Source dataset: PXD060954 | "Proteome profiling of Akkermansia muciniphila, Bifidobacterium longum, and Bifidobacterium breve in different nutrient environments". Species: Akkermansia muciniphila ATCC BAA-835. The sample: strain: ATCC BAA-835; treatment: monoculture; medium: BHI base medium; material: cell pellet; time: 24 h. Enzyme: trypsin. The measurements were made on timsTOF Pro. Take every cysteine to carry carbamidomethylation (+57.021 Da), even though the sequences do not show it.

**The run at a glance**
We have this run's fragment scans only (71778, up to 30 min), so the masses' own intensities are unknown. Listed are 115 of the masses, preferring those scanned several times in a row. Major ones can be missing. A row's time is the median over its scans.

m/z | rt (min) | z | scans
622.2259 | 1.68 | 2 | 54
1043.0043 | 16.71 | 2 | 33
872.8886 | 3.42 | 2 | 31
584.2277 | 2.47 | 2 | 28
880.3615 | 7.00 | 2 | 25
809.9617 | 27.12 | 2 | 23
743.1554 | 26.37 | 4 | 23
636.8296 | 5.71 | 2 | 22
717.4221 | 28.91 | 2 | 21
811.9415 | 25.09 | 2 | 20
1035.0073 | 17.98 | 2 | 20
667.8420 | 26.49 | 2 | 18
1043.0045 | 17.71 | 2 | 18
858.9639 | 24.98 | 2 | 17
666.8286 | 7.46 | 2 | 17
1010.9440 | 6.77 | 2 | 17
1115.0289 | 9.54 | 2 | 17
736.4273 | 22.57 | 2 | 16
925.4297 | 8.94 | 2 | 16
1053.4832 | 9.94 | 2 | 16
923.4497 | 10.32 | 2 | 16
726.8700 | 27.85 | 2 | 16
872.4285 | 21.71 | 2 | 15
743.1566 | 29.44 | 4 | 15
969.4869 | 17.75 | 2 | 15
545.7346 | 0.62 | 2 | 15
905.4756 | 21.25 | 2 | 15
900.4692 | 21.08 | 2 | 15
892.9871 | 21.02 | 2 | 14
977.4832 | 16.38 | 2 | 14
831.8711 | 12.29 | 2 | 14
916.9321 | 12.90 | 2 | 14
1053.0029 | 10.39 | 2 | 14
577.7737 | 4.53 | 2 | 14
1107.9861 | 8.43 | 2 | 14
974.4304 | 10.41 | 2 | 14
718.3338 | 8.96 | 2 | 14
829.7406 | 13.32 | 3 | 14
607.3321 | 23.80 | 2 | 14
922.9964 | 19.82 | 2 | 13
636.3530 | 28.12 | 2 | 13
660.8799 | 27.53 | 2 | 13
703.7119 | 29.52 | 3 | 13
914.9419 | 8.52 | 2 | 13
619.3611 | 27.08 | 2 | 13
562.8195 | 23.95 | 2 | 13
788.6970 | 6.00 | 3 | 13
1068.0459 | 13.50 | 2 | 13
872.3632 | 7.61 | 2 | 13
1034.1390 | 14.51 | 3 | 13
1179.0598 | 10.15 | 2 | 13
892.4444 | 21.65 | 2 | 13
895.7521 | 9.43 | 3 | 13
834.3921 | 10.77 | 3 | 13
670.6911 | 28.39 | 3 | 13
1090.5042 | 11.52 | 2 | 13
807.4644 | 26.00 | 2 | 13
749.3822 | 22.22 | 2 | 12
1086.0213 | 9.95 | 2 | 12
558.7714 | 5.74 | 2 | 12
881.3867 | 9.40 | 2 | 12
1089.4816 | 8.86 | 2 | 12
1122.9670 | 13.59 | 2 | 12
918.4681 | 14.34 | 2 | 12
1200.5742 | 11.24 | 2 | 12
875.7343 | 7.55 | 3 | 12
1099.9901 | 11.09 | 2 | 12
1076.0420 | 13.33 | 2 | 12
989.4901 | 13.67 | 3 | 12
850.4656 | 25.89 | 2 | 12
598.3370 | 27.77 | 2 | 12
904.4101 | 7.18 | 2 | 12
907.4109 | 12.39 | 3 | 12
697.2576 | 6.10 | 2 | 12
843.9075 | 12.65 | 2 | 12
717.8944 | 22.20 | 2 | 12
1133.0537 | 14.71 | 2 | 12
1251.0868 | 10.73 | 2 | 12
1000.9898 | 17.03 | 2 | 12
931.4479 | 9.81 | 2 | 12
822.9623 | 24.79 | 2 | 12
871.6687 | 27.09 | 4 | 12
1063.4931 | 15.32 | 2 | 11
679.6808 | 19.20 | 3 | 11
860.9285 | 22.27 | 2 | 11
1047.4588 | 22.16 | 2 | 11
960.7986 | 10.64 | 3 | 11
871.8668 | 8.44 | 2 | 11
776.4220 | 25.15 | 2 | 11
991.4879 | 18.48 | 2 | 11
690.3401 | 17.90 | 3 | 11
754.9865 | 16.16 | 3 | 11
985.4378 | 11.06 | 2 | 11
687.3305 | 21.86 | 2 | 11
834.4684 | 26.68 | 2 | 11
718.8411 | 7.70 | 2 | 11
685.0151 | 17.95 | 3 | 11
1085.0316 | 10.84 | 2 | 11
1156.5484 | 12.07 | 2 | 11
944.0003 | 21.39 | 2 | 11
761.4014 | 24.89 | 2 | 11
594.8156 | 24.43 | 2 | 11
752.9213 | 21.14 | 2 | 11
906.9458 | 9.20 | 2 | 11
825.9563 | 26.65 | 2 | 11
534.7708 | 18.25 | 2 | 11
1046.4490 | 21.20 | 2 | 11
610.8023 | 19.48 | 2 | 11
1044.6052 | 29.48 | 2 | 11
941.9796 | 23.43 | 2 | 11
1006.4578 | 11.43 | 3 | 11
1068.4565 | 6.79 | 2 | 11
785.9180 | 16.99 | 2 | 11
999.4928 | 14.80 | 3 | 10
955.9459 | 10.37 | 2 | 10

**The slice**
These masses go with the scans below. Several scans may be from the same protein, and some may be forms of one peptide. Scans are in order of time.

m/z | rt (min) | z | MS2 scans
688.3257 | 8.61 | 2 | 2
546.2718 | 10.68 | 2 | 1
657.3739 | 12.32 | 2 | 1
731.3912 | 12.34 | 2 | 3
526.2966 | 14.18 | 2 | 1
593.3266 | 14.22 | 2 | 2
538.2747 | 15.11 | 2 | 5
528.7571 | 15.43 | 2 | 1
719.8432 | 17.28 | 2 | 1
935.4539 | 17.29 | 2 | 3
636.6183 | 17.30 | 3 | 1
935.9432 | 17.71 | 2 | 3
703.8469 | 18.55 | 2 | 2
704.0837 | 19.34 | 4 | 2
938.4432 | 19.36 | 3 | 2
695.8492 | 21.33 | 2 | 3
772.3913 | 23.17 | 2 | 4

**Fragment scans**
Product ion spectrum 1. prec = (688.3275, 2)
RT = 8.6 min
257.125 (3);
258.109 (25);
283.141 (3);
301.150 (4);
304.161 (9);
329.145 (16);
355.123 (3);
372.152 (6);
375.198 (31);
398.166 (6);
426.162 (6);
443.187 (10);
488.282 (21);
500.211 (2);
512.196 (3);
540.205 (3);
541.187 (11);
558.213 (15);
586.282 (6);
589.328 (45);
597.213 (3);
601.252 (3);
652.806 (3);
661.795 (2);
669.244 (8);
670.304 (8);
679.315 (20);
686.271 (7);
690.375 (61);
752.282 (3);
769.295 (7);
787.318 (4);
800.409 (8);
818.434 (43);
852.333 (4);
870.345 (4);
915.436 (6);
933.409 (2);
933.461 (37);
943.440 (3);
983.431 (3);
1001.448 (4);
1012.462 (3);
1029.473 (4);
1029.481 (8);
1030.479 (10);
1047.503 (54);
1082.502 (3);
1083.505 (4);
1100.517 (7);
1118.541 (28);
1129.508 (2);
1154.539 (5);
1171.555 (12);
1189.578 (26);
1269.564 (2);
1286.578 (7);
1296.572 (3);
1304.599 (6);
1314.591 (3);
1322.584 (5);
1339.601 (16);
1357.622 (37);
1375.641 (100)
Best match: ADAANDQTTLAER
Reliability: 99%
Fragment annotation: [(304.161, "y2"), (375.198, "y3"), (488.282, "y4"), (589.328, "y5"), (690.375, "y6"), (818.434, "y7"), (933.461, "y8"), (1047.503, "y9"), (1118.541, "y10"), (1189.578, "y11"), (1304.599, "y12"), (652.806, "y12++"), (258.109, "b3"), (329.145, "b4"), (443.187, "b5"), (558.213, "b6"), (686.271, "b7"), (787.318, "b8"), (1001.448, "b10"), (1030.479, "y9-NH3"), (586.282, "y11-H2O++"), (426.162, "b5-NH3"), (540.205, "b6-H2O"), (541.187, "b6-NH3"), (669.244, "b7-NH3"), (301.150, "a4"), (679.315, "prec-H2O++"), (1375.641, "prec"), (257.125, "internal AAN"), (372.152, "internal DAAN")]

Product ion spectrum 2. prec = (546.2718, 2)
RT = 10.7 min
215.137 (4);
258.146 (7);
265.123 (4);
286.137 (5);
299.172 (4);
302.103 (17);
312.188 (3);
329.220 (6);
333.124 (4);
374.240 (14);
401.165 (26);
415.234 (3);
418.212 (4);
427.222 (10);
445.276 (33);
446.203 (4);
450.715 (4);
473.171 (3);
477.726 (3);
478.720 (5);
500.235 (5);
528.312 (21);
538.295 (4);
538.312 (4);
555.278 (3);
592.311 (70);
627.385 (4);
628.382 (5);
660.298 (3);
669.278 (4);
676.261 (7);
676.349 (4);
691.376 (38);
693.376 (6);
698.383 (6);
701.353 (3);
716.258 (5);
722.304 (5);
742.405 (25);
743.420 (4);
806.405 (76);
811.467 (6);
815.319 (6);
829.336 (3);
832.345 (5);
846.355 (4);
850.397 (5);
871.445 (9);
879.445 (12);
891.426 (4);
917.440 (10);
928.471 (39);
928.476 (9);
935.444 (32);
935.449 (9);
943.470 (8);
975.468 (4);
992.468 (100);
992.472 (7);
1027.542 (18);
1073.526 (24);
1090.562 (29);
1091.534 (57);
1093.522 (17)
Best match: VGEDVM(+15.99)ANLK
Reliability: 99%
Fragment annotation: [(374.240, "y3"), (445.276, "y4"), (592.311, "y5"), (691.376, "y6"), (806.405, "y7"), (935.449, "y8"), (992.472, "y9"), (286.137, "b3"), (401.165, "b4"), (500.235, "b5"), (832.345, "b8"), (528.312, "y5-CH4SO"), (627.385, "y6-CH4SO"), (742.405, "y7-CH4SO"), (871.445, "y8-CH4SO"), (917.440, "y8-H2O"), (928.471, "y9-CH4SO"), (815.319, "b8-NH3"), (258.146, "a3"), (1091.534, "prec"), (299.172, "internal ANL"), (333.124, "internal M(+15.99)AN"), (446.203, "internal M(+15.99)ANL")]

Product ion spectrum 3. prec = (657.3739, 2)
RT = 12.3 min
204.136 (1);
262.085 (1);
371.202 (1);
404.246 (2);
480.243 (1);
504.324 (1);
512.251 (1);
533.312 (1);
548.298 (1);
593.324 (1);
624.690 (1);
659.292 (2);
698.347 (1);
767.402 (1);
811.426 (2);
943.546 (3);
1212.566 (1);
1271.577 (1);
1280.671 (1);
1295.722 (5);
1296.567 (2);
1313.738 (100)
Best match: KNAGPTELVTVGK
Reliability: 90%
Fragment annotation: [(204.136, "y2"), (404.246, "y4"), (943.546, "y9"), (593.324, "y12++"), (371.202, "b4"), (698.347, "b7"), (811.426, "b8"), (1313.738, "prec")]

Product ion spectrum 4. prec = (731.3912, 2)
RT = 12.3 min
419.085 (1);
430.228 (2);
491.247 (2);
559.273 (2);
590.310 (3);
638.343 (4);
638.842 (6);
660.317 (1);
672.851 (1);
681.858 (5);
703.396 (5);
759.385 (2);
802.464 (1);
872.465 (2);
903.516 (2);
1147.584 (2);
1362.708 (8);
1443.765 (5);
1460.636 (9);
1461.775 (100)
Best match: YAAEIRKAEDPAK
Reliability: 90%
Fragment annotation: [(430.228, "y4"), (559.273, "y5"), (903.516, "b8"), (1147.584, "b10"), (1461.775, "prec")]

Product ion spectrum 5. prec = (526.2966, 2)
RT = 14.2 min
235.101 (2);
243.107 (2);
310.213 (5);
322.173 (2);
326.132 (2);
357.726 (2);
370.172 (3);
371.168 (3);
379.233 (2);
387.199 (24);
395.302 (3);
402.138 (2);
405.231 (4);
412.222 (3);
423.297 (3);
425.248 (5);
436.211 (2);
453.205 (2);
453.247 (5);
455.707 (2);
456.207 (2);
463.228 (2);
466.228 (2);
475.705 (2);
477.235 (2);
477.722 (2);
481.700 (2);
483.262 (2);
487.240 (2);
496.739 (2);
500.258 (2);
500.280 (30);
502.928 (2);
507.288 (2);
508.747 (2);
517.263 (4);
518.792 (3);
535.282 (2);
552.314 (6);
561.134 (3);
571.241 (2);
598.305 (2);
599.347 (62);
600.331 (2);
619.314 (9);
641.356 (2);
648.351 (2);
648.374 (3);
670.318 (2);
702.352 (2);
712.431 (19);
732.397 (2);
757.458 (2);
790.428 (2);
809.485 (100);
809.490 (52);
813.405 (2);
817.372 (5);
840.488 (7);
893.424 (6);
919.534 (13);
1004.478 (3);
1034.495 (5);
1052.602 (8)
Best match: GGQPIVLPDR
Reliability: 99%
Fragment annotation: [(387.199, "y3"), (500.280, "y4"), (599.347, "y5"), (712.431, "y6"), (809.490, "y7"), (243.107, "b3"), (453.247, "b5"), (552.314, "b6"), (370.172, "y3-NH3"), (483.262, "y4-NH3"), (919.534, "y8-H2O"), (436.211, "b5-NH3"), (535.282, "b6-NH3"), (648.374, "b7-NH3"), (425.248, "a5"), (310.213, "internal PIV"), (423.297, "internal PIVL")]

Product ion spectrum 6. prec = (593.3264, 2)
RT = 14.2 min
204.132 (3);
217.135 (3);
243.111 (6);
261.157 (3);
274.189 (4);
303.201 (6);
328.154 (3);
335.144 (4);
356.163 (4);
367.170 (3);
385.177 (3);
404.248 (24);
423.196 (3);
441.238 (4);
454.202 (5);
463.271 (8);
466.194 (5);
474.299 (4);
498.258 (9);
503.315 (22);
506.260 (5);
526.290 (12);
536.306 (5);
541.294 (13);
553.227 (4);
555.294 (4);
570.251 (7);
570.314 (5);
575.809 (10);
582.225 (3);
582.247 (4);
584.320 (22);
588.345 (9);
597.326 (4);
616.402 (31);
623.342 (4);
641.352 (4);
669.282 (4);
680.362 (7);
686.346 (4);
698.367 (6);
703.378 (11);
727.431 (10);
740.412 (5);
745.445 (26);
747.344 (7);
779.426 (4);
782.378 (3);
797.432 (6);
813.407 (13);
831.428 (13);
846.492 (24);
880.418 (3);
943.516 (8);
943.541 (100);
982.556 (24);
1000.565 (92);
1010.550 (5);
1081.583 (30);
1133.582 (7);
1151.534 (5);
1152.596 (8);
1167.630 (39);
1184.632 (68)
Compared with scan 3, this peptide measures about 128.10 Da lighter. Shared peaks include scan 3's y2, y4 and y9. Moved by the same mass: that scan's b4 to 243.111 (b3 here), b7 to 570.251 (b6 here).
Best match: NAGPTELVTVGK
Reliability: 99%
Fragment annotation: [(204.132, "y2"), (303.201, "y3"), (404.248, "y4"), (503.315, "y5"), (616.402, "y6"), (745.445, "y7"), (846.492, "y8"), (943.541, "y9"), (1000.565, "y10"), (536.306, "y11++"), (243.111, "b3"), (570.251, "b6"), (727.431, "y7-H2O"), (463.271, "y9-H2O++"), (982.556, "y10-H2O"), (423.196, "b5-H2O"), (553.227, "b6-NH3"), (584.320, "prec-H2O++"), (641.352, "internal PTELVT")]

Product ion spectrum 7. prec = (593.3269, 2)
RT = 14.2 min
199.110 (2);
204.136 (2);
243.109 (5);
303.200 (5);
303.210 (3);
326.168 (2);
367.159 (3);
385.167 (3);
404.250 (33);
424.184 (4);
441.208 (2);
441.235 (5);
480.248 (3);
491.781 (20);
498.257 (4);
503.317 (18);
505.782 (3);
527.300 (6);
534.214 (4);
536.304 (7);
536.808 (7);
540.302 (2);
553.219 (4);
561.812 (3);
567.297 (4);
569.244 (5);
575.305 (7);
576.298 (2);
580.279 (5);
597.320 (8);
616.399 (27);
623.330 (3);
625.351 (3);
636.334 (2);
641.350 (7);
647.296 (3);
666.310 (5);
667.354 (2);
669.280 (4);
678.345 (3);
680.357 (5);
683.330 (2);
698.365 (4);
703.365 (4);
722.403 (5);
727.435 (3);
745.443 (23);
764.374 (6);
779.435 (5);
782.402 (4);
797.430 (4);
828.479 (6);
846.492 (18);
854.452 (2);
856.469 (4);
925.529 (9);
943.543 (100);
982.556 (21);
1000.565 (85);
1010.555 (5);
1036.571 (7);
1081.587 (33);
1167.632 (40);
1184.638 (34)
Same precursor as scan 6 and at about the same time. Shared peaks include scan 6's y4, y5, y6, y7, y8, y9, y10 and y11++.
Best match: NAGPTELVTVGK
Reliability: 99%
Fragment annotation: [(204.136, "y2"), (303.200, "y3"), (404.250, "y4"), (503.317, "y5"), (616.399, "y6"), (745.443, "y7"), (846.492, "y8"), (943.543, "y9"), (1000.565, "y10"), (536.304, "y11++"), (243.109, "b3"), (441.208, "b5"), (683.330, "b7"), (782.402, "b8"), (727.435, "y7-H2O"), (828.479, "y8-H2O"), (925.529, "y9-H2O"), (982.556, "y10-H2O"), (491.781, "y10-H2O++"), (527.300, "y11-H2O++"), (424.184, "b5-NH3"), (553.219, "b6-NH3"), (666.310, "b7-NH3"), (385.167, "internal GPTE"), (441.235, "internal PTEL"), (540.302, "internal PTELV"), (641.350, "internal PTELVT"), (536.808, "y11++ iso1")]

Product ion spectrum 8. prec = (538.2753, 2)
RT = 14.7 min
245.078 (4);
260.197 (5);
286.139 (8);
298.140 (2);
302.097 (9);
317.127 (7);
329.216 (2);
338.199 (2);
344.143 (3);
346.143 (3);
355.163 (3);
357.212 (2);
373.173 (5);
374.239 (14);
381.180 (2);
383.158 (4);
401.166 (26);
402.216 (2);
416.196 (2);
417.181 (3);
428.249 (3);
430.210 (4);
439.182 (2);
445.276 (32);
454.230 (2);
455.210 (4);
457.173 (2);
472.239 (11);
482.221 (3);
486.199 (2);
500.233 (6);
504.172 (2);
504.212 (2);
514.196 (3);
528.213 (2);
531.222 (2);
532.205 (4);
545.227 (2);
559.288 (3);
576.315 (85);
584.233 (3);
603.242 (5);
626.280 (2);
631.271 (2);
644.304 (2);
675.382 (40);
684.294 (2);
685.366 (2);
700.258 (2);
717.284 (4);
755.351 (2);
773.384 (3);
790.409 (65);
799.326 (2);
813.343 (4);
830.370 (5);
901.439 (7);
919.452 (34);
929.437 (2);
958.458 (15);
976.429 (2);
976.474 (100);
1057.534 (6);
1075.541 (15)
Compared with scan 2, the neutral mass is about 15.99 Da lighter. Recurring here: scan 2's b3, b4, b5, y3 and y4. Shifted by that mass: that scan's y5 to 576.315, y6 to 675.382, y7 to 790.409, y8 to 919.452, y9 to 976.474.
Best match: VGEDVMANLK
Reliability: 99%
Fragment annotation: [(260.197, "y2"), (374.239, "y3"), (445.276, "y4"), (576.315, "y5"), (675.382, "y6"), (338.199, "y6++"), (790.409, "y7"), (919.452, "y8"), (976.474, "y9"), (286.139, "b3"), (401.166, "b4"), (500.233, "b5"), (631.271, "b6"), (929.437, "b9"), (357.212, "y3-NH3"), (428.249, "y4-NH3"), (559.288, "y5-NH3"), (773.384, "y7-NH3"), (901.439, "y8-H2O"), (958.458, "y9-H2O"), (383.158, "b4-H2O"), (482.221, "b5-H2O"), (684.294, "b7-H2O"), (799.326, "b8-NH3"), (373.173, "a4"), (472.239, "a5"), (1075.541, "prec"), (245.078, "internal ED"), (302.097, "internal GED"), (317.127, "internal MAN"), (344.143, "internal EDV"), (346.143, "internal DVM"), (416.196, "internal VMAN"), (417.181, "internal DVMA"), (430.210, "internal MANL")]

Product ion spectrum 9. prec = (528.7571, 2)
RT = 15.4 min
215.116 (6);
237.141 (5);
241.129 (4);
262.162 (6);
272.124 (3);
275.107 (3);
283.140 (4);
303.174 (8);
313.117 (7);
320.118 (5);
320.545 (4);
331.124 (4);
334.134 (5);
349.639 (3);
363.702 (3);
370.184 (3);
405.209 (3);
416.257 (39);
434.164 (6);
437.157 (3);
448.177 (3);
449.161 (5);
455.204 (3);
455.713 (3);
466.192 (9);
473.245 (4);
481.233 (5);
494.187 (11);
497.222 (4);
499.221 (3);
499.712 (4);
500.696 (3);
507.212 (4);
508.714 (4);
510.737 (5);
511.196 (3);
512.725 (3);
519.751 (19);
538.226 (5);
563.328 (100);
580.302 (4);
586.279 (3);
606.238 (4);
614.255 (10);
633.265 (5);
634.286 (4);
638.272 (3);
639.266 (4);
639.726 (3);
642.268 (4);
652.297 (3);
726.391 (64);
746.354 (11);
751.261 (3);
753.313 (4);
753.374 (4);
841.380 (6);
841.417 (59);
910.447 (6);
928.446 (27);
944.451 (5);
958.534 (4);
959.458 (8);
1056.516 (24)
Best match: GASDYFLAGR
Reliability: 99%
Fragment annotation: [(303.174, "y3"), (416.257, "y4"), (563.328, "y5"), (726.391, "y6"), (363.702, "y6++"), (841.417, "y7"), (928.446, "y8"), (331.124, "b4"), (494.187, "b5"), (215.116, "y2-NH3"), (313.117, "b4-H2O"), (466.192, "a5"), (519.751, "prec-H2O++")]

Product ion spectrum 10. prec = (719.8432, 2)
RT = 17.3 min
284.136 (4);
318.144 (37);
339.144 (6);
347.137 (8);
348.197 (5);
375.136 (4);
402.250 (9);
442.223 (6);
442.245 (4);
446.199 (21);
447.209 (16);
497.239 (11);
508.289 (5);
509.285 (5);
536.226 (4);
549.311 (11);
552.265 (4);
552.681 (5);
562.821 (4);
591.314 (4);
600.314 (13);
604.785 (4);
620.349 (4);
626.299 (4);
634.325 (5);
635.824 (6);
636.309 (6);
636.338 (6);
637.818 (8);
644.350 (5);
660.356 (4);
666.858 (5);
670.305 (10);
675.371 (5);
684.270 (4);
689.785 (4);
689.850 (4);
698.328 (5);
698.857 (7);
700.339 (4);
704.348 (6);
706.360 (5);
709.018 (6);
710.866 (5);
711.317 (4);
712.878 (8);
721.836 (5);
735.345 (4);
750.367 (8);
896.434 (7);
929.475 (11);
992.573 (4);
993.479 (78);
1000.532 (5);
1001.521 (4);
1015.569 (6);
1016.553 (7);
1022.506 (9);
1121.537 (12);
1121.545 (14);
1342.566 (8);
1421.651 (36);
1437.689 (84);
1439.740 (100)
Best match: VW(+31.99)QPEM(+15.99)AFLNR
Reliability: 90%
Fragment annotation: [(549.311, "y4"), (620.349, "y5"), (896.434, "y7"), (993.479, "y8"), (497.239, "y8++"), (1121.537, "y9"), (670.305, "y10++"), (318.144, "b2"), (446.199, "b3"), (929.475, "y8-CH4SO"), (552.265, "y9-H2O++")]

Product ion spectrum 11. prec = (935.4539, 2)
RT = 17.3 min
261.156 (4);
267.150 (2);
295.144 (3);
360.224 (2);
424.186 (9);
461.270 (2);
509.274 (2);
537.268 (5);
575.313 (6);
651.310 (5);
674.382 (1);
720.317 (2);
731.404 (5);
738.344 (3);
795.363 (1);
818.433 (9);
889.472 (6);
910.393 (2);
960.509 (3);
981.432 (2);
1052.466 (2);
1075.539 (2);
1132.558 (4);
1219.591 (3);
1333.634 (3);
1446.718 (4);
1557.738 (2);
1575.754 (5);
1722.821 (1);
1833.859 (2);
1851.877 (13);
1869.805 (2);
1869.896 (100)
Best match: FFELNSGDAASGVNTVGGK
Reliability: 99%
Fragment annotation: [(261.156, "y3"), (360.224, "y4"), (461.270, "y5"), (575.313, "y6"), (674.382, "y7"), (731.404, "y8"), (818.433, "y9"), (889.472, "y10"), (960.509, "y11"), (1075.539, "y12"), (1132.558, "y13"), (1219.591, "y14"), (1333.634, "y15"), (1446.718, "y16"), (1575.754, "y17"), (1722.821, "y18"), (295.144, "b2"), (424.186, "b3"), (537.268, "b4"), (651.310, "b5"), (738.344, "b6"), (795.363, "b7"), (910.393, "b8"), (981.432, "b9"), (1052.466, "b10"), (1557.738, "y17-H2O"), (267.150, "a2"), (509.274, "a4"), (1869.896, "prec")]

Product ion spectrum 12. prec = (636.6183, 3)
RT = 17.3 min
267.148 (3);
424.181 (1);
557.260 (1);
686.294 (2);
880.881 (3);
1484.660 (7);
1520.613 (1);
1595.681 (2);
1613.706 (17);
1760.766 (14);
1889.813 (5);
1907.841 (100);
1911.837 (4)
Best match: FFELNSGDAASGVNTVGGK plus a calcium ion in place of two protons (+37.947 Da), site not determined
Reliability: 40%
Fragment annotation: [(686.294, "y15++"), (1484.660, "y16"), (1613.706, "y17"), (1760.766, "y18"), (880.881, "y18++"), (424.181, "b3"), (1595.681, "y17-H2O"), (267.148, "a2"), (1907.841, "prec")]

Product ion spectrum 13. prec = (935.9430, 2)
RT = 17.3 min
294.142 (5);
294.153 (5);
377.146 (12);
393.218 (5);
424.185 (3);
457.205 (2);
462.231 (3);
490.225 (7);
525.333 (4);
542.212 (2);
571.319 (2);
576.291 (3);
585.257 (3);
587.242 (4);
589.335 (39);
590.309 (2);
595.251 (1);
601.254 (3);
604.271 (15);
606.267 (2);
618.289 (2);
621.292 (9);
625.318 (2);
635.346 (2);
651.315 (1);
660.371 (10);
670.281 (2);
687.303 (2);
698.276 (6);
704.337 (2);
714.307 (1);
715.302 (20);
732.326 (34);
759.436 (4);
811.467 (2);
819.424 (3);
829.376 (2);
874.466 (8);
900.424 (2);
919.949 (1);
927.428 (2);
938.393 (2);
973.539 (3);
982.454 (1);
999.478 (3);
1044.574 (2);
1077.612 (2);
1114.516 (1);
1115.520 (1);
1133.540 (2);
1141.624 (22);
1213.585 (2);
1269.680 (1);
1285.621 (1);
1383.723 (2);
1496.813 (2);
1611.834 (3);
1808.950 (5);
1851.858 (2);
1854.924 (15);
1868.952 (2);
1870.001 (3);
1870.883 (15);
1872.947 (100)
Best match: unknown

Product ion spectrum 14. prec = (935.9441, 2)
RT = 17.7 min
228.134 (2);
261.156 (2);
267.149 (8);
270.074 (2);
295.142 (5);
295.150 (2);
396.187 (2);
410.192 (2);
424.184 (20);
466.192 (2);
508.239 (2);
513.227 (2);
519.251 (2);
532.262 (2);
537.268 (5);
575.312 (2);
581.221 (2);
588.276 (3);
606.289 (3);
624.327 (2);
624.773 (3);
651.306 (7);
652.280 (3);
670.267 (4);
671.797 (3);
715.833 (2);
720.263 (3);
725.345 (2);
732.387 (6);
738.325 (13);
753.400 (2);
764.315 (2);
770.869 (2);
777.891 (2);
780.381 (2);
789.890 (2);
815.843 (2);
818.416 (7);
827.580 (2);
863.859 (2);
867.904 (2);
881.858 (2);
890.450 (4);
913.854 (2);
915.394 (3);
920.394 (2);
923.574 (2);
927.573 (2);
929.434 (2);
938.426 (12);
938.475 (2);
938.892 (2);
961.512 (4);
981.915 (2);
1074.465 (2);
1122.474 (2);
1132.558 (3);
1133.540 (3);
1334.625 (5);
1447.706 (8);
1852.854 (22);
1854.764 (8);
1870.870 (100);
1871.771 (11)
Best match: FFELNSGDAASGVN(+0.98)TVGGK
Reliability: 40%
Fragment annotation: [(261.156, "y3"), (732.387, "y8"), (890.450, "y10"), (961.512, "y11"), (1133.540, "y13"), (1334.625, "y15"), (1447.706, "y16"), (295.142, "b2"), (424.184, "b3"), (537.268, "b4"), (651.306, "b5"), (715.833, "y16-NH3++"), (519.251, "b4-H2O"), (1122.474, "b11-NH3"), (267.149, "a2"), (396.187, "a3"), (1870.870, "prec")]

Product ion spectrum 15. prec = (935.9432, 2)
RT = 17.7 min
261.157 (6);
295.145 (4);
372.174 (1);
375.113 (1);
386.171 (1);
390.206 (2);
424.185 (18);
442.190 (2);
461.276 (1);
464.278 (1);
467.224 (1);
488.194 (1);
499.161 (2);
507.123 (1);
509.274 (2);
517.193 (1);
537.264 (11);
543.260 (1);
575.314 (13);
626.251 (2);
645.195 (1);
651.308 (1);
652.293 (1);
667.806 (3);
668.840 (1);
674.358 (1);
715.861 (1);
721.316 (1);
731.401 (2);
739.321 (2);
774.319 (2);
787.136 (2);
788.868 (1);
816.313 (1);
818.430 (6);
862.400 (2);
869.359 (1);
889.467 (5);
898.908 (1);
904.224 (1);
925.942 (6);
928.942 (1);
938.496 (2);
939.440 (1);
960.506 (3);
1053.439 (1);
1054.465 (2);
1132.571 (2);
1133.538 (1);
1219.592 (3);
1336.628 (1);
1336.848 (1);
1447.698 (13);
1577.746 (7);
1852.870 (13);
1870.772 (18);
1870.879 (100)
Against scan 11, the neutral mass is about 0.98 Da heavier. Recurring here: that scan's y5, y6, y8, y9, y10, y11, y13 and y14. Shifted by that mass: scan 11's b5 to 652.293, b6 to 739.321, b10 to 1053.439, y16 to 1447.698.
Best match: FFELN(+0.98)SGDAASGVNTVGGK
Reliability: 99%
Fragment annotation: [(261.157, "y3"), (461.276, "y5"), (575.314, "y6"), (731.401, "y8"), (818.430, "y9"), (889.467, "y10"), (960.506, "y11"), (1132.571, "y13"), (1219.592, "y14"), (667.806, "y15++"), (1447.698, "y16"), (788.868, "y17++"), (862.400, "y18++"), (295.145, "b2"), (424.185, "b3"), (537.264, "b4"), (652.293, "b5"), (739.321, "b6"), (1053.439, "b10"), (721.316, "b6-H2O"), (509.274, "a4"), (1870.879, "prec"), (375.113, "internal N(+0.98)SGD")]

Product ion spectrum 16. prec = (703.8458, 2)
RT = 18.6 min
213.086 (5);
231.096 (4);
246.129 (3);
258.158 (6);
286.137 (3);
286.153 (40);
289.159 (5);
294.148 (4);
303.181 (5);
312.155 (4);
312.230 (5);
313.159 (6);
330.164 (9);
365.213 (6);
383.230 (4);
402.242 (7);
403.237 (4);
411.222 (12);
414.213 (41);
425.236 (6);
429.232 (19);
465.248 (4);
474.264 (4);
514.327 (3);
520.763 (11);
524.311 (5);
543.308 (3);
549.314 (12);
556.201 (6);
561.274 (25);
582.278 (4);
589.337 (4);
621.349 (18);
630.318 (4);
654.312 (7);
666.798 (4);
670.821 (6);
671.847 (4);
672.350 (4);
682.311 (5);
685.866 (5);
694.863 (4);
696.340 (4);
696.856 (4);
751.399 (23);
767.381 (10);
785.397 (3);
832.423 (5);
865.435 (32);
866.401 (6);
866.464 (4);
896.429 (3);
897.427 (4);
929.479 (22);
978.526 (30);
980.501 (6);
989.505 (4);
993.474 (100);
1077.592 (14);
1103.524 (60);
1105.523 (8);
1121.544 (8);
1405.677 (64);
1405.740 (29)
Relative to scan 10, the neutral mass is about 31.99 Da lighter. Recurring here: scan 10's y4, y7, y8 and y9. Shifted by that mass, divided by the ion's charge: scan 10's b2 to 286.153, b3 to 414.213, y10++ to 654.312.
Best match: VWQPEM(+15.99)AFLNR
Reliability: 99%
Fragment annotation: [(289.159, "y2"), (402.242, "y3"), (549.314, "y4"), (767.381, "y6"), (896.429, "y7"), (993.474, "y8"), (1121.544, "y9"), (561.274, "y9++"), (654.312, "y10++"), (286.153, "b2"), (414.213, "b3"), (832.423, "y7-CH4SO"), (929.479, "y8-CH4SO"), (1103.524, "y9-H2O"), (258.158, "a2"), (671.847, "prec-CH4SO++"), (672.350, "prec-CH4SO++ iso1"), (897.427, "y7 iso1")]

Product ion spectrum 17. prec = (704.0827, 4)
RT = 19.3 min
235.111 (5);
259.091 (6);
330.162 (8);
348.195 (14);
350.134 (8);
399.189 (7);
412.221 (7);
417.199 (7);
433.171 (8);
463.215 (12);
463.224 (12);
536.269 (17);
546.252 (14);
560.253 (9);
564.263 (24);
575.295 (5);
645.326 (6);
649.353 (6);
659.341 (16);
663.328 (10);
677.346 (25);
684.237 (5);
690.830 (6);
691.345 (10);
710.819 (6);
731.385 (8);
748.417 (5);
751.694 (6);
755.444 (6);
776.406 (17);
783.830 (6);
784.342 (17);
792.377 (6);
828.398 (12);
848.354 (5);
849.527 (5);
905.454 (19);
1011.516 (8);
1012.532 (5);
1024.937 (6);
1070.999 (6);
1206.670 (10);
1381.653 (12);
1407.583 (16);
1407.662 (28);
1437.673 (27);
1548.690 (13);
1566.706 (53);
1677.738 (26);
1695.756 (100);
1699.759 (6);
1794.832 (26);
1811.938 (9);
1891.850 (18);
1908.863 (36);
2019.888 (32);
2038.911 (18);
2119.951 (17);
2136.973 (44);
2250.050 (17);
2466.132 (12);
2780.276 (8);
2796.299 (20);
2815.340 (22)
Best match: LTDSFLVENVEEGCAHAIHNAEVMK
Reliability: 60%
Alternatives: LTDSFLVENVEEGCAHALHNAEVMK (35%)
The sequence fits with Ile and with Leu.
Fragment annotation (top candidate): [(691.345, "y6"), (828.398, "y7"), (1012.532, "y9"), (575.295, "y10++"), (690.830, "y12++"), (1437.673, "y13"), (1566.706, "y14"), (1695.756, "y15"), (1794.832, "y16"), (1908.863, "y17"), (2136.973, "y19"), (2250.050, "y20"), (330.162, "b3"), (417.199, "b4"), (564.263, "b5"), (677.346, "b6"), (776.406, "b7"), (905.454, "b8"), (710.819, "y13-NH3++"), (1548.690, "y14-H2O"), (1677.738, "y15-H2O"), (1891.850, "y17-NH3"), (2019.888, "y18-H2O"), (2119.951, "y19-NH3"), (2466.132, "y22-H2O"), (399.189, "b4-H2O"), (546.252, "b5-H2O"), (659.341, "b6-H2O"), (536.269, "a5"), (649.353, "a6"), (748.417, "a7"), (259.091, "internal EE"), (350.134, "internal DSF"), (463.215, "internal DSFL")]

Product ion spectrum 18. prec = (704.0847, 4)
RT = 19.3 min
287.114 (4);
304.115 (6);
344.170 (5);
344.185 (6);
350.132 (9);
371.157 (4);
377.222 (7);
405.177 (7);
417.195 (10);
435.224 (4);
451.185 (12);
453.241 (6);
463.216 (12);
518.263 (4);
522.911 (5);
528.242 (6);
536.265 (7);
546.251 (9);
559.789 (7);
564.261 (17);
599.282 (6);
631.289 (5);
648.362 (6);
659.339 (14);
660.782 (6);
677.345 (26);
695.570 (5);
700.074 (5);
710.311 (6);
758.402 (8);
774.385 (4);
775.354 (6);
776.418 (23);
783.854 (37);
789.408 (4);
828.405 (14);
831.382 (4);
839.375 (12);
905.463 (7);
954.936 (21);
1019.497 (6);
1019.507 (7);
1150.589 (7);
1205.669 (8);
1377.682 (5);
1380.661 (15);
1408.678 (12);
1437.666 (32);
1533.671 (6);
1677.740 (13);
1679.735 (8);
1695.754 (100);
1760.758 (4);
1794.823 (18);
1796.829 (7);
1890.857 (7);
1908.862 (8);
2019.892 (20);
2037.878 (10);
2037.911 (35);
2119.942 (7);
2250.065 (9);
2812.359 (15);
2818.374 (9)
Best match: LTDSFLVENVEEGCAHAIHNAEVMK
Reliability: 60%
Alternatives: LTDSFLVENVEEGCAHALHNAEVMK (35%)
The sequence fits with Ile and with Leu.
Fragment annotation (top candidate): [(377.222, "y3"), (828.405, "y7"), (1380.661, "y12"), (1437.666, "y13"), (783.854, "y14++"), (522.911, "y14+++"), (1695.754, "y15"), (1794.823, "y16"), (1908.862, "y17"), (954.936, "y17++"), (2037.911, "y18"), (2250.065, "y20"), (417.195, "b4"), (564.261, "b5"), (677.345, "b6"), (776.418, "b7"), (905.463, "b8"), (1019.507, "b9"), (775.354, "y14-NH3++"), (1677.740, "y15-H2O"), (839.375, "y15-H2O++"), (1890.857, "y17-H2O"), (2019.892, "y18-H2O"), (2119.942, "y19-NH3"), (546.251, "b5-H2O"), (659.339, "b6-H2O"), (758.402, "b7-H2O"), (304.115, "internal TDS"), (350.132, "internal DSF"), (451.185, "internal TDSF"), (463.216, "internal DSFL")]

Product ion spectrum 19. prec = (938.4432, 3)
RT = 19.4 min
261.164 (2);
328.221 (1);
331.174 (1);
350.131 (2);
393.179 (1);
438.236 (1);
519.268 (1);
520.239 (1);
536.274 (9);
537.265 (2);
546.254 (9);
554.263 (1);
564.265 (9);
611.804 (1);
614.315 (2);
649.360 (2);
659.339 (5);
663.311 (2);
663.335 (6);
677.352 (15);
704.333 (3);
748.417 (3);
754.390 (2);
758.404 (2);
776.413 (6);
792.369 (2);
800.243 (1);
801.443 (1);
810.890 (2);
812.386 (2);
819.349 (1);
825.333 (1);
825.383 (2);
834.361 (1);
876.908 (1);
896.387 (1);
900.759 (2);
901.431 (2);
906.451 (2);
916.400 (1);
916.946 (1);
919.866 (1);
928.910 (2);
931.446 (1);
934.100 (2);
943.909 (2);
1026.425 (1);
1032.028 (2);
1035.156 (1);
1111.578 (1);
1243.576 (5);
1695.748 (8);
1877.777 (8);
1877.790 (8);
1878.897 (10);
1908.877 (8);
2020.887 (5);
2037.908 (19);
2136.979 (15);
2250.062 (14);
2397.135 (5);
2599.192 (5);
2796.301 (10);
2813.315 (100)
Best match: LTDSFLVENVEEGCAHAIHNAEVMK
Reliability: 55%
Alternatives: LTDSFLVENVEEGCAHALHNAEVMK (30%)
The sequence fits with Ile and with Leu.
Fragment annotation (top candidate): [(1695.748, "y15"), (1908.877, "y17"), (2037.908, "y18"), (2136.979, "y19"), (2250.062, "y20"), (2397.135, "y21"), (2599.192, "y23"), (564.265, "b5"), (677.352, "b6"), (776.413, "b7"), (2020.887, "y18-NH3"), (546.254, "b5-H2O"), (659.339, "b6-H2O"), (758.404, "b7-H2O"), (536.274, "a5"), (649.360, "a6"), (2813.315, "prec"), (350.131, "internal DSF")]

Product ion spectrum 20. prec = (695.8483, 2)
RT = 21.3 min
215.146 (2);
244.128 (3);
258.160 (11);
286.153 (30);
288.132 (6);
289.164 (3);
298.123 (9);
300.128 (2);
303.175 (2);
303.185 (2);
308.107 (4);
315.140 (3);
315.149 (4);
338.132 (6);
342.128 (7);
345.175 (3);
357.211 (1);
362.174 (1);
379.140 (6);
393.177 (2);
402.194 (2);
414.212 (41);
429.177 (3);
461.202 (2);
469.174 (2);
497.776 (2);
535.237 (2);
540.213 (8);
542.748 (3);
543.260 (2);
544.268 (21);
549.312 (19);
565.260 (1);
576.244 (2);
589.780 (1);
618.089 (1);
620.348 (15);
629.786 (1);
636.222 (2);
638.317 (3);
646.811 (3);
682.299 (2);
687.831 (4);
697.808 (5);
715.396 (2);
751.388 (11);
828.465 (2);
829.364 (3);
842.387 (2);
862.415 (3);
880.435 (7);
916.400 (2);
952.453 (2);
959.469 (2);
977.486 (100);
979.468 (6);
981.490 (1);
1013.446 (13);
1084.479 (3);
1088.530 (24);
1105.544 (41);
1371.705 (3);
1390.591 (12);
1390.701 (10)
Relative to scan 16, this peptide measures about 16.00 Da lighter. Shared peaks include scan 16's b2, b3, y2 and y4. Moved by the same mass: scan 16's y6 to 751.388, y7 to 880.435, y8 to 977.486, y9 to 1105.544.
Best match: VWQPEMAFLNR
Reliability: 99%
Fragment annotation: [(289.164, "y2"), (549.312, "y4"), (620.348, "y5"), (751.388, "y6"), (880.435, "y7"), (977.486, "y8"), (1105.544, "y9"), (286.153, "b2"), (414.212, "b3"), (842.387, "b7"), (862.415, "y7-H2O"), (959.469, "y8-H2O"), (1088.530, "y9-NH3"), (544.268, "y9-H2O++"), (258.160, "a2"), (429.177, "internal PEMA"), (576.244, "internal PEMAF")]

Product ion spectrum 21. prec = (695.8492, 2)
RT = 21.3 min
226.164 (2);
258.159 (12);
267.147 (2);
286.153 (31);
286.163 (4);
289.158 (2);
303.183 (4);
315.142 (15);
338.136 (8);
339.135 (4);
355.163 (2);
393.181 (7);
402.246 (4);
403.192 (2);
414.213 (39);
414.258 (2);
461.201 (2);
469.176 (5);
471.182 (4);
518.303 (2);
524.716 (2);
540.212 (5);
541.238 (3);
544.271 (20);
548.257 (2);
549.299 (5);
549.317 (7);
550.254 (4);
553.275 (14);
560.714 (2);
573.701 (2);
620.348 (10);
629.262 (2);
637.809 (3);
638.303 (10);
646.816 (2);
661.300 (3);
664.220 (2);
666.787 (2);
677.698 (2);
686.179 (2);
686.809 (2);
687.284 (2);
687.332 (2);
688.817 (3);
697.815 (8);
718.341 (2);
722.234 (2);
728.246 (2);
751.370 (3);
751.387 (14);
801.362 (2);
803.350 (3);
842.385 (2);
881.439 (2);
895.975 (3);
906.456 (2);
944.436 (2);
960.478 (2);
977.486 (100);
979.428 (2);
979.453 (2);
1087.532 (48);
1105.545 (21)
The same precursor as scan 20 and at about the same time. Recurring here: that scan's b3, b7, y2, y4, y5, y6, y8 and y9.
Best match: VWQPEMAFLNR
Reliability: 99%
Fragment annotation: [(289.158, "y2"), (402.246, "y3"), (549.317, "y4"), (620.348, "y5"), (751.387, "y6"), (977.486, "y8"), (1105.545, "y9"), (553.275, "y9++"), (286.153, "b2"), (414.213, "b3"), (842.385, "b7"), (1087.532, "y9-H2O"), (544.271, "y9-H2O++"), (637.809, "y10-NH3++"), (258.159, "a2"), (687.332, "prec-NH3++"), (315.142, "internal WQ"), (355.163, "internal QPE"), (541.238, "internal WQPE")]

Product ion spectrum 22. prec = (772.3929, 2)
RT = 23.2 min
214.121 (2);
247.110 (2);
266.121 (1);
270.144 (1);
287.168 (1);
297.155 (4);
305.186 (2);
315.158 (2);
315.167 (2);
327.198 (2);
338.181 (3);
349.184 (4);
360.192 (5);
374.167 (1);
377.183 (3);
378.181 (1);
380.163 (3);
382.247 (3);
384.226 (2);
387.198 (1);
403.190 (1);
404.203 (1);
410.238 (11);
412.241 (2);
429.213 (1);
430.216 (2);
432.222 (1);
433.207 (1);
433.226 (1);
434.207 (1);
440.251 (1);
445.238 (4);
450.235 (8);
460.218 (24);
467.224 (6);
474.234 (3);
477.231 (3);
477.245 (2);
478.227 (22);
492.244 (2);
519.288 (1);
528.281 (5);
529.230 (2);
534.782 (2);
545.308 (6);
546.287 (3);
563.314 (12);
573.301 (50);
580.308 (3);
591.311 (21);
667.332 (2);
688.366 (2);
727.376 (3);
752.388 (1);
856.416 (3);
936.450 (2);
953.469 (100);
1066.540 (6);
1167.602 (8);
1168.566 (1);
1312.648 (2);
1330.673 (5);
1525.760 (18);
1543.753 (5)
Best match: GGVYTIPEFLEYR
Reliability: 99%
Fragment annotation: [(338.181, "y2"), (467.224, "y3"), (580.308, "y4"), (727.376, "y5"), (856.416, "y6"), (953.469, "y7"), (477.245, "y7++"), (1066.540, "y8"), (1167.602, "y9"), (1330.673, "y10"), (214.121, "b3"), (377.183, "b4"), (478.227, "b5"), (591.311, "b6"), (688.366, "b7"), (936.450, "y7-NH3"), (1312.648, "y10-H2O"), (460.218, "b5-H2O"), (573.301, "b6-H2O"), (349.184, "a4"), (450.235, "a5"), (563.314, "a6")]

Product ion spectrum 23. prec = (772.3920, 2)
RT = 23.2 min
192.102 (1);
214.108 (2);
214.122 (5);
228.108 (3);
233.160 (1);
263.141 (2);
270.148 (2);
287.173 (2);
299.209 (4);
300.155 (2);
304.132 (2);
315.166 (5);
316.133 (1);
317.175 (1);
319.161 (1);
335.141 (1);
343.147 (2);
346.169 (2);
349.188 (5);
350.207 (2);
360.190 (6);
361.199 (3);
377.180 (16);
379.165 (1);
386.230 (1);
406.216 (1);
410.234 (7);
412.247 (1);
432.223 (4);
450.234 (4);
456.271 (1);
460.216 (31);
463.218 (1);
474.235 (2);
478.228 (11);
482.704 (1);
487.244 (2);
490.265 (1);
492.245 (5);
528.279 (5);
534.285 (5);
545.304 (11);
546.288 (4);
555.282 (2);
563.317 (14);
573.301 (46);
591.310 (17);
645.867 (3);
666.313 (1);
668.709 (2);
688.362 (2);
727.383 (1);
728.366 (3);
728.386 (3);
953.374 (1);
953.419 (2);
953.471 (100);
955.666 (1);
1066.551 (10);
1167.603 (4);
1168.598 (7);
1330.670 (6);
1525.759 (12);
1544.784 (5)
Same precursor as scan 22 and at about the same time. Recurring here: that scan's b5, b6, b7, y5, y7, y8, y9 and y10.
Best match: GGVYTIPEFLEYR
Reliability: 99%
Fragment annotation: [(727.383, "y5"), (953.471, "y7"), (1066.551, "y8"), (1167.603, "y9"), (1330.670, "y10"), (214.122, "b3"), (377.180, "b4"), (478.228, "b5"), (591.310, "b6"), (688.362, "b7"), (460.216, "b5-H2O"), (573.301, "b6-H2O"), (349.188, "a4"), (450.234, "a5"), (563.317, "a6")]

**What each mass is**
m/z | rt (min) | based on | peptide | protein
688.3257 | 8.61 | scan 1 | ADAANDQTTLAER | SSS sodium solute transporter superfamily (B2UQR7)
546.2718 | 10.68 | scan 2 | VGEDVM(+15.99)ANLK | SSS sodium solute transporter superfamily (B2UQR7)
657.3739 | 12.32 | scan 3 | KNAGPTELVTVGK | SSS sodium solute transporter superfamily (B2UQR7)
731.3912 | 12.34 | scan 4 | YAAEIRKAEDPAK | a variant or close relative of SSS sodium solute transporter superfamily (B2UQR7)
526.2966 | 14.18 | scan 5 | GGQPIVLPDR | SSS sodium solute transporter superfamily (B2UQR7)
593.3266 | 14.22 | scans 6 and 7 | NAGPTELVTVGK | SSS sodium solute transporter superfamily (B2UQR7)
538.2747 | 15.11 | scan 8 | VGEDVMANLK | SSS sodium solute transporter superfamily (B2UQR7)
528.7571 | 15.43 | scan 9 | GASDYFLAGR | SSS sodium solute transporter superfamily (B2UQR7)
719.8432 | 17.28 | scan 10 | VW(+31.99)QPEM(+15.99)AFLNR | SSS sodium solute transporter superfamily (B2UQR7)
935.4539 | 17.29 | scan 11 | FFELNSGDAASGVNTVGGK | SSS sodium solute transporter superfamily (B2UQR7)
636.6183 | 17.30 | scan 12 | FFELNSGDAASGVNTVGGK, carrying a calcium ion in place of two protons (+37.947 Da) at an undetermined site (only a guess) | SSS sodium solute transporter superfamily (B2UQR7), if the peptide is right
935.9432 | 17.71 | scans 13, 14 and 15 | FFELN(+0.98)SGDAASGVNTVGGK | SSS sodium solute transporter superfamily (B2UQR7)
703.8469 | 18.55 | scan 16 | VWQPEM(+15.99)AFLNR | SSS sodium solute transporter superfamily (B2UQR7)
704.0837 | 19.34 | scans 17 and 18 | LTDSFLVENVEEGCAHAIHNAEVMK (I or L uncertain) | SSS sodium solute transporter superfamily (B2UQR7)
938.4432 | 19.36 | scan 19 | LTDSFLVENVEEGCAHAIHNAEVMK (I or L uncertain) | SSS sodium solute transporter superfamily (B2UQR7)
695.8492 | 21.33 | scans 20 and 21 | VWQPEMAFLNR | SSS sodium solute transporter superfamily (B2UQR7)
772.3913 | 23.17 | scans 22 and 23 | GGVYTIPEFLEYR | SSS sodium solute transporter superfamily (B2UQR7)

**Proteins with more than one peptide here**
- Scans 1, 2, 3, 4, 5, 6, 7, 8, 9, 10, 11, 15, 16, 17, 18, 19, 20, 21, 22 and 23: 11 peptides of SSS sodium solute transporter superfamily (Amuc_0970, B2UQR7) or of its close relatives. Scans 12 and 14 may belong here too.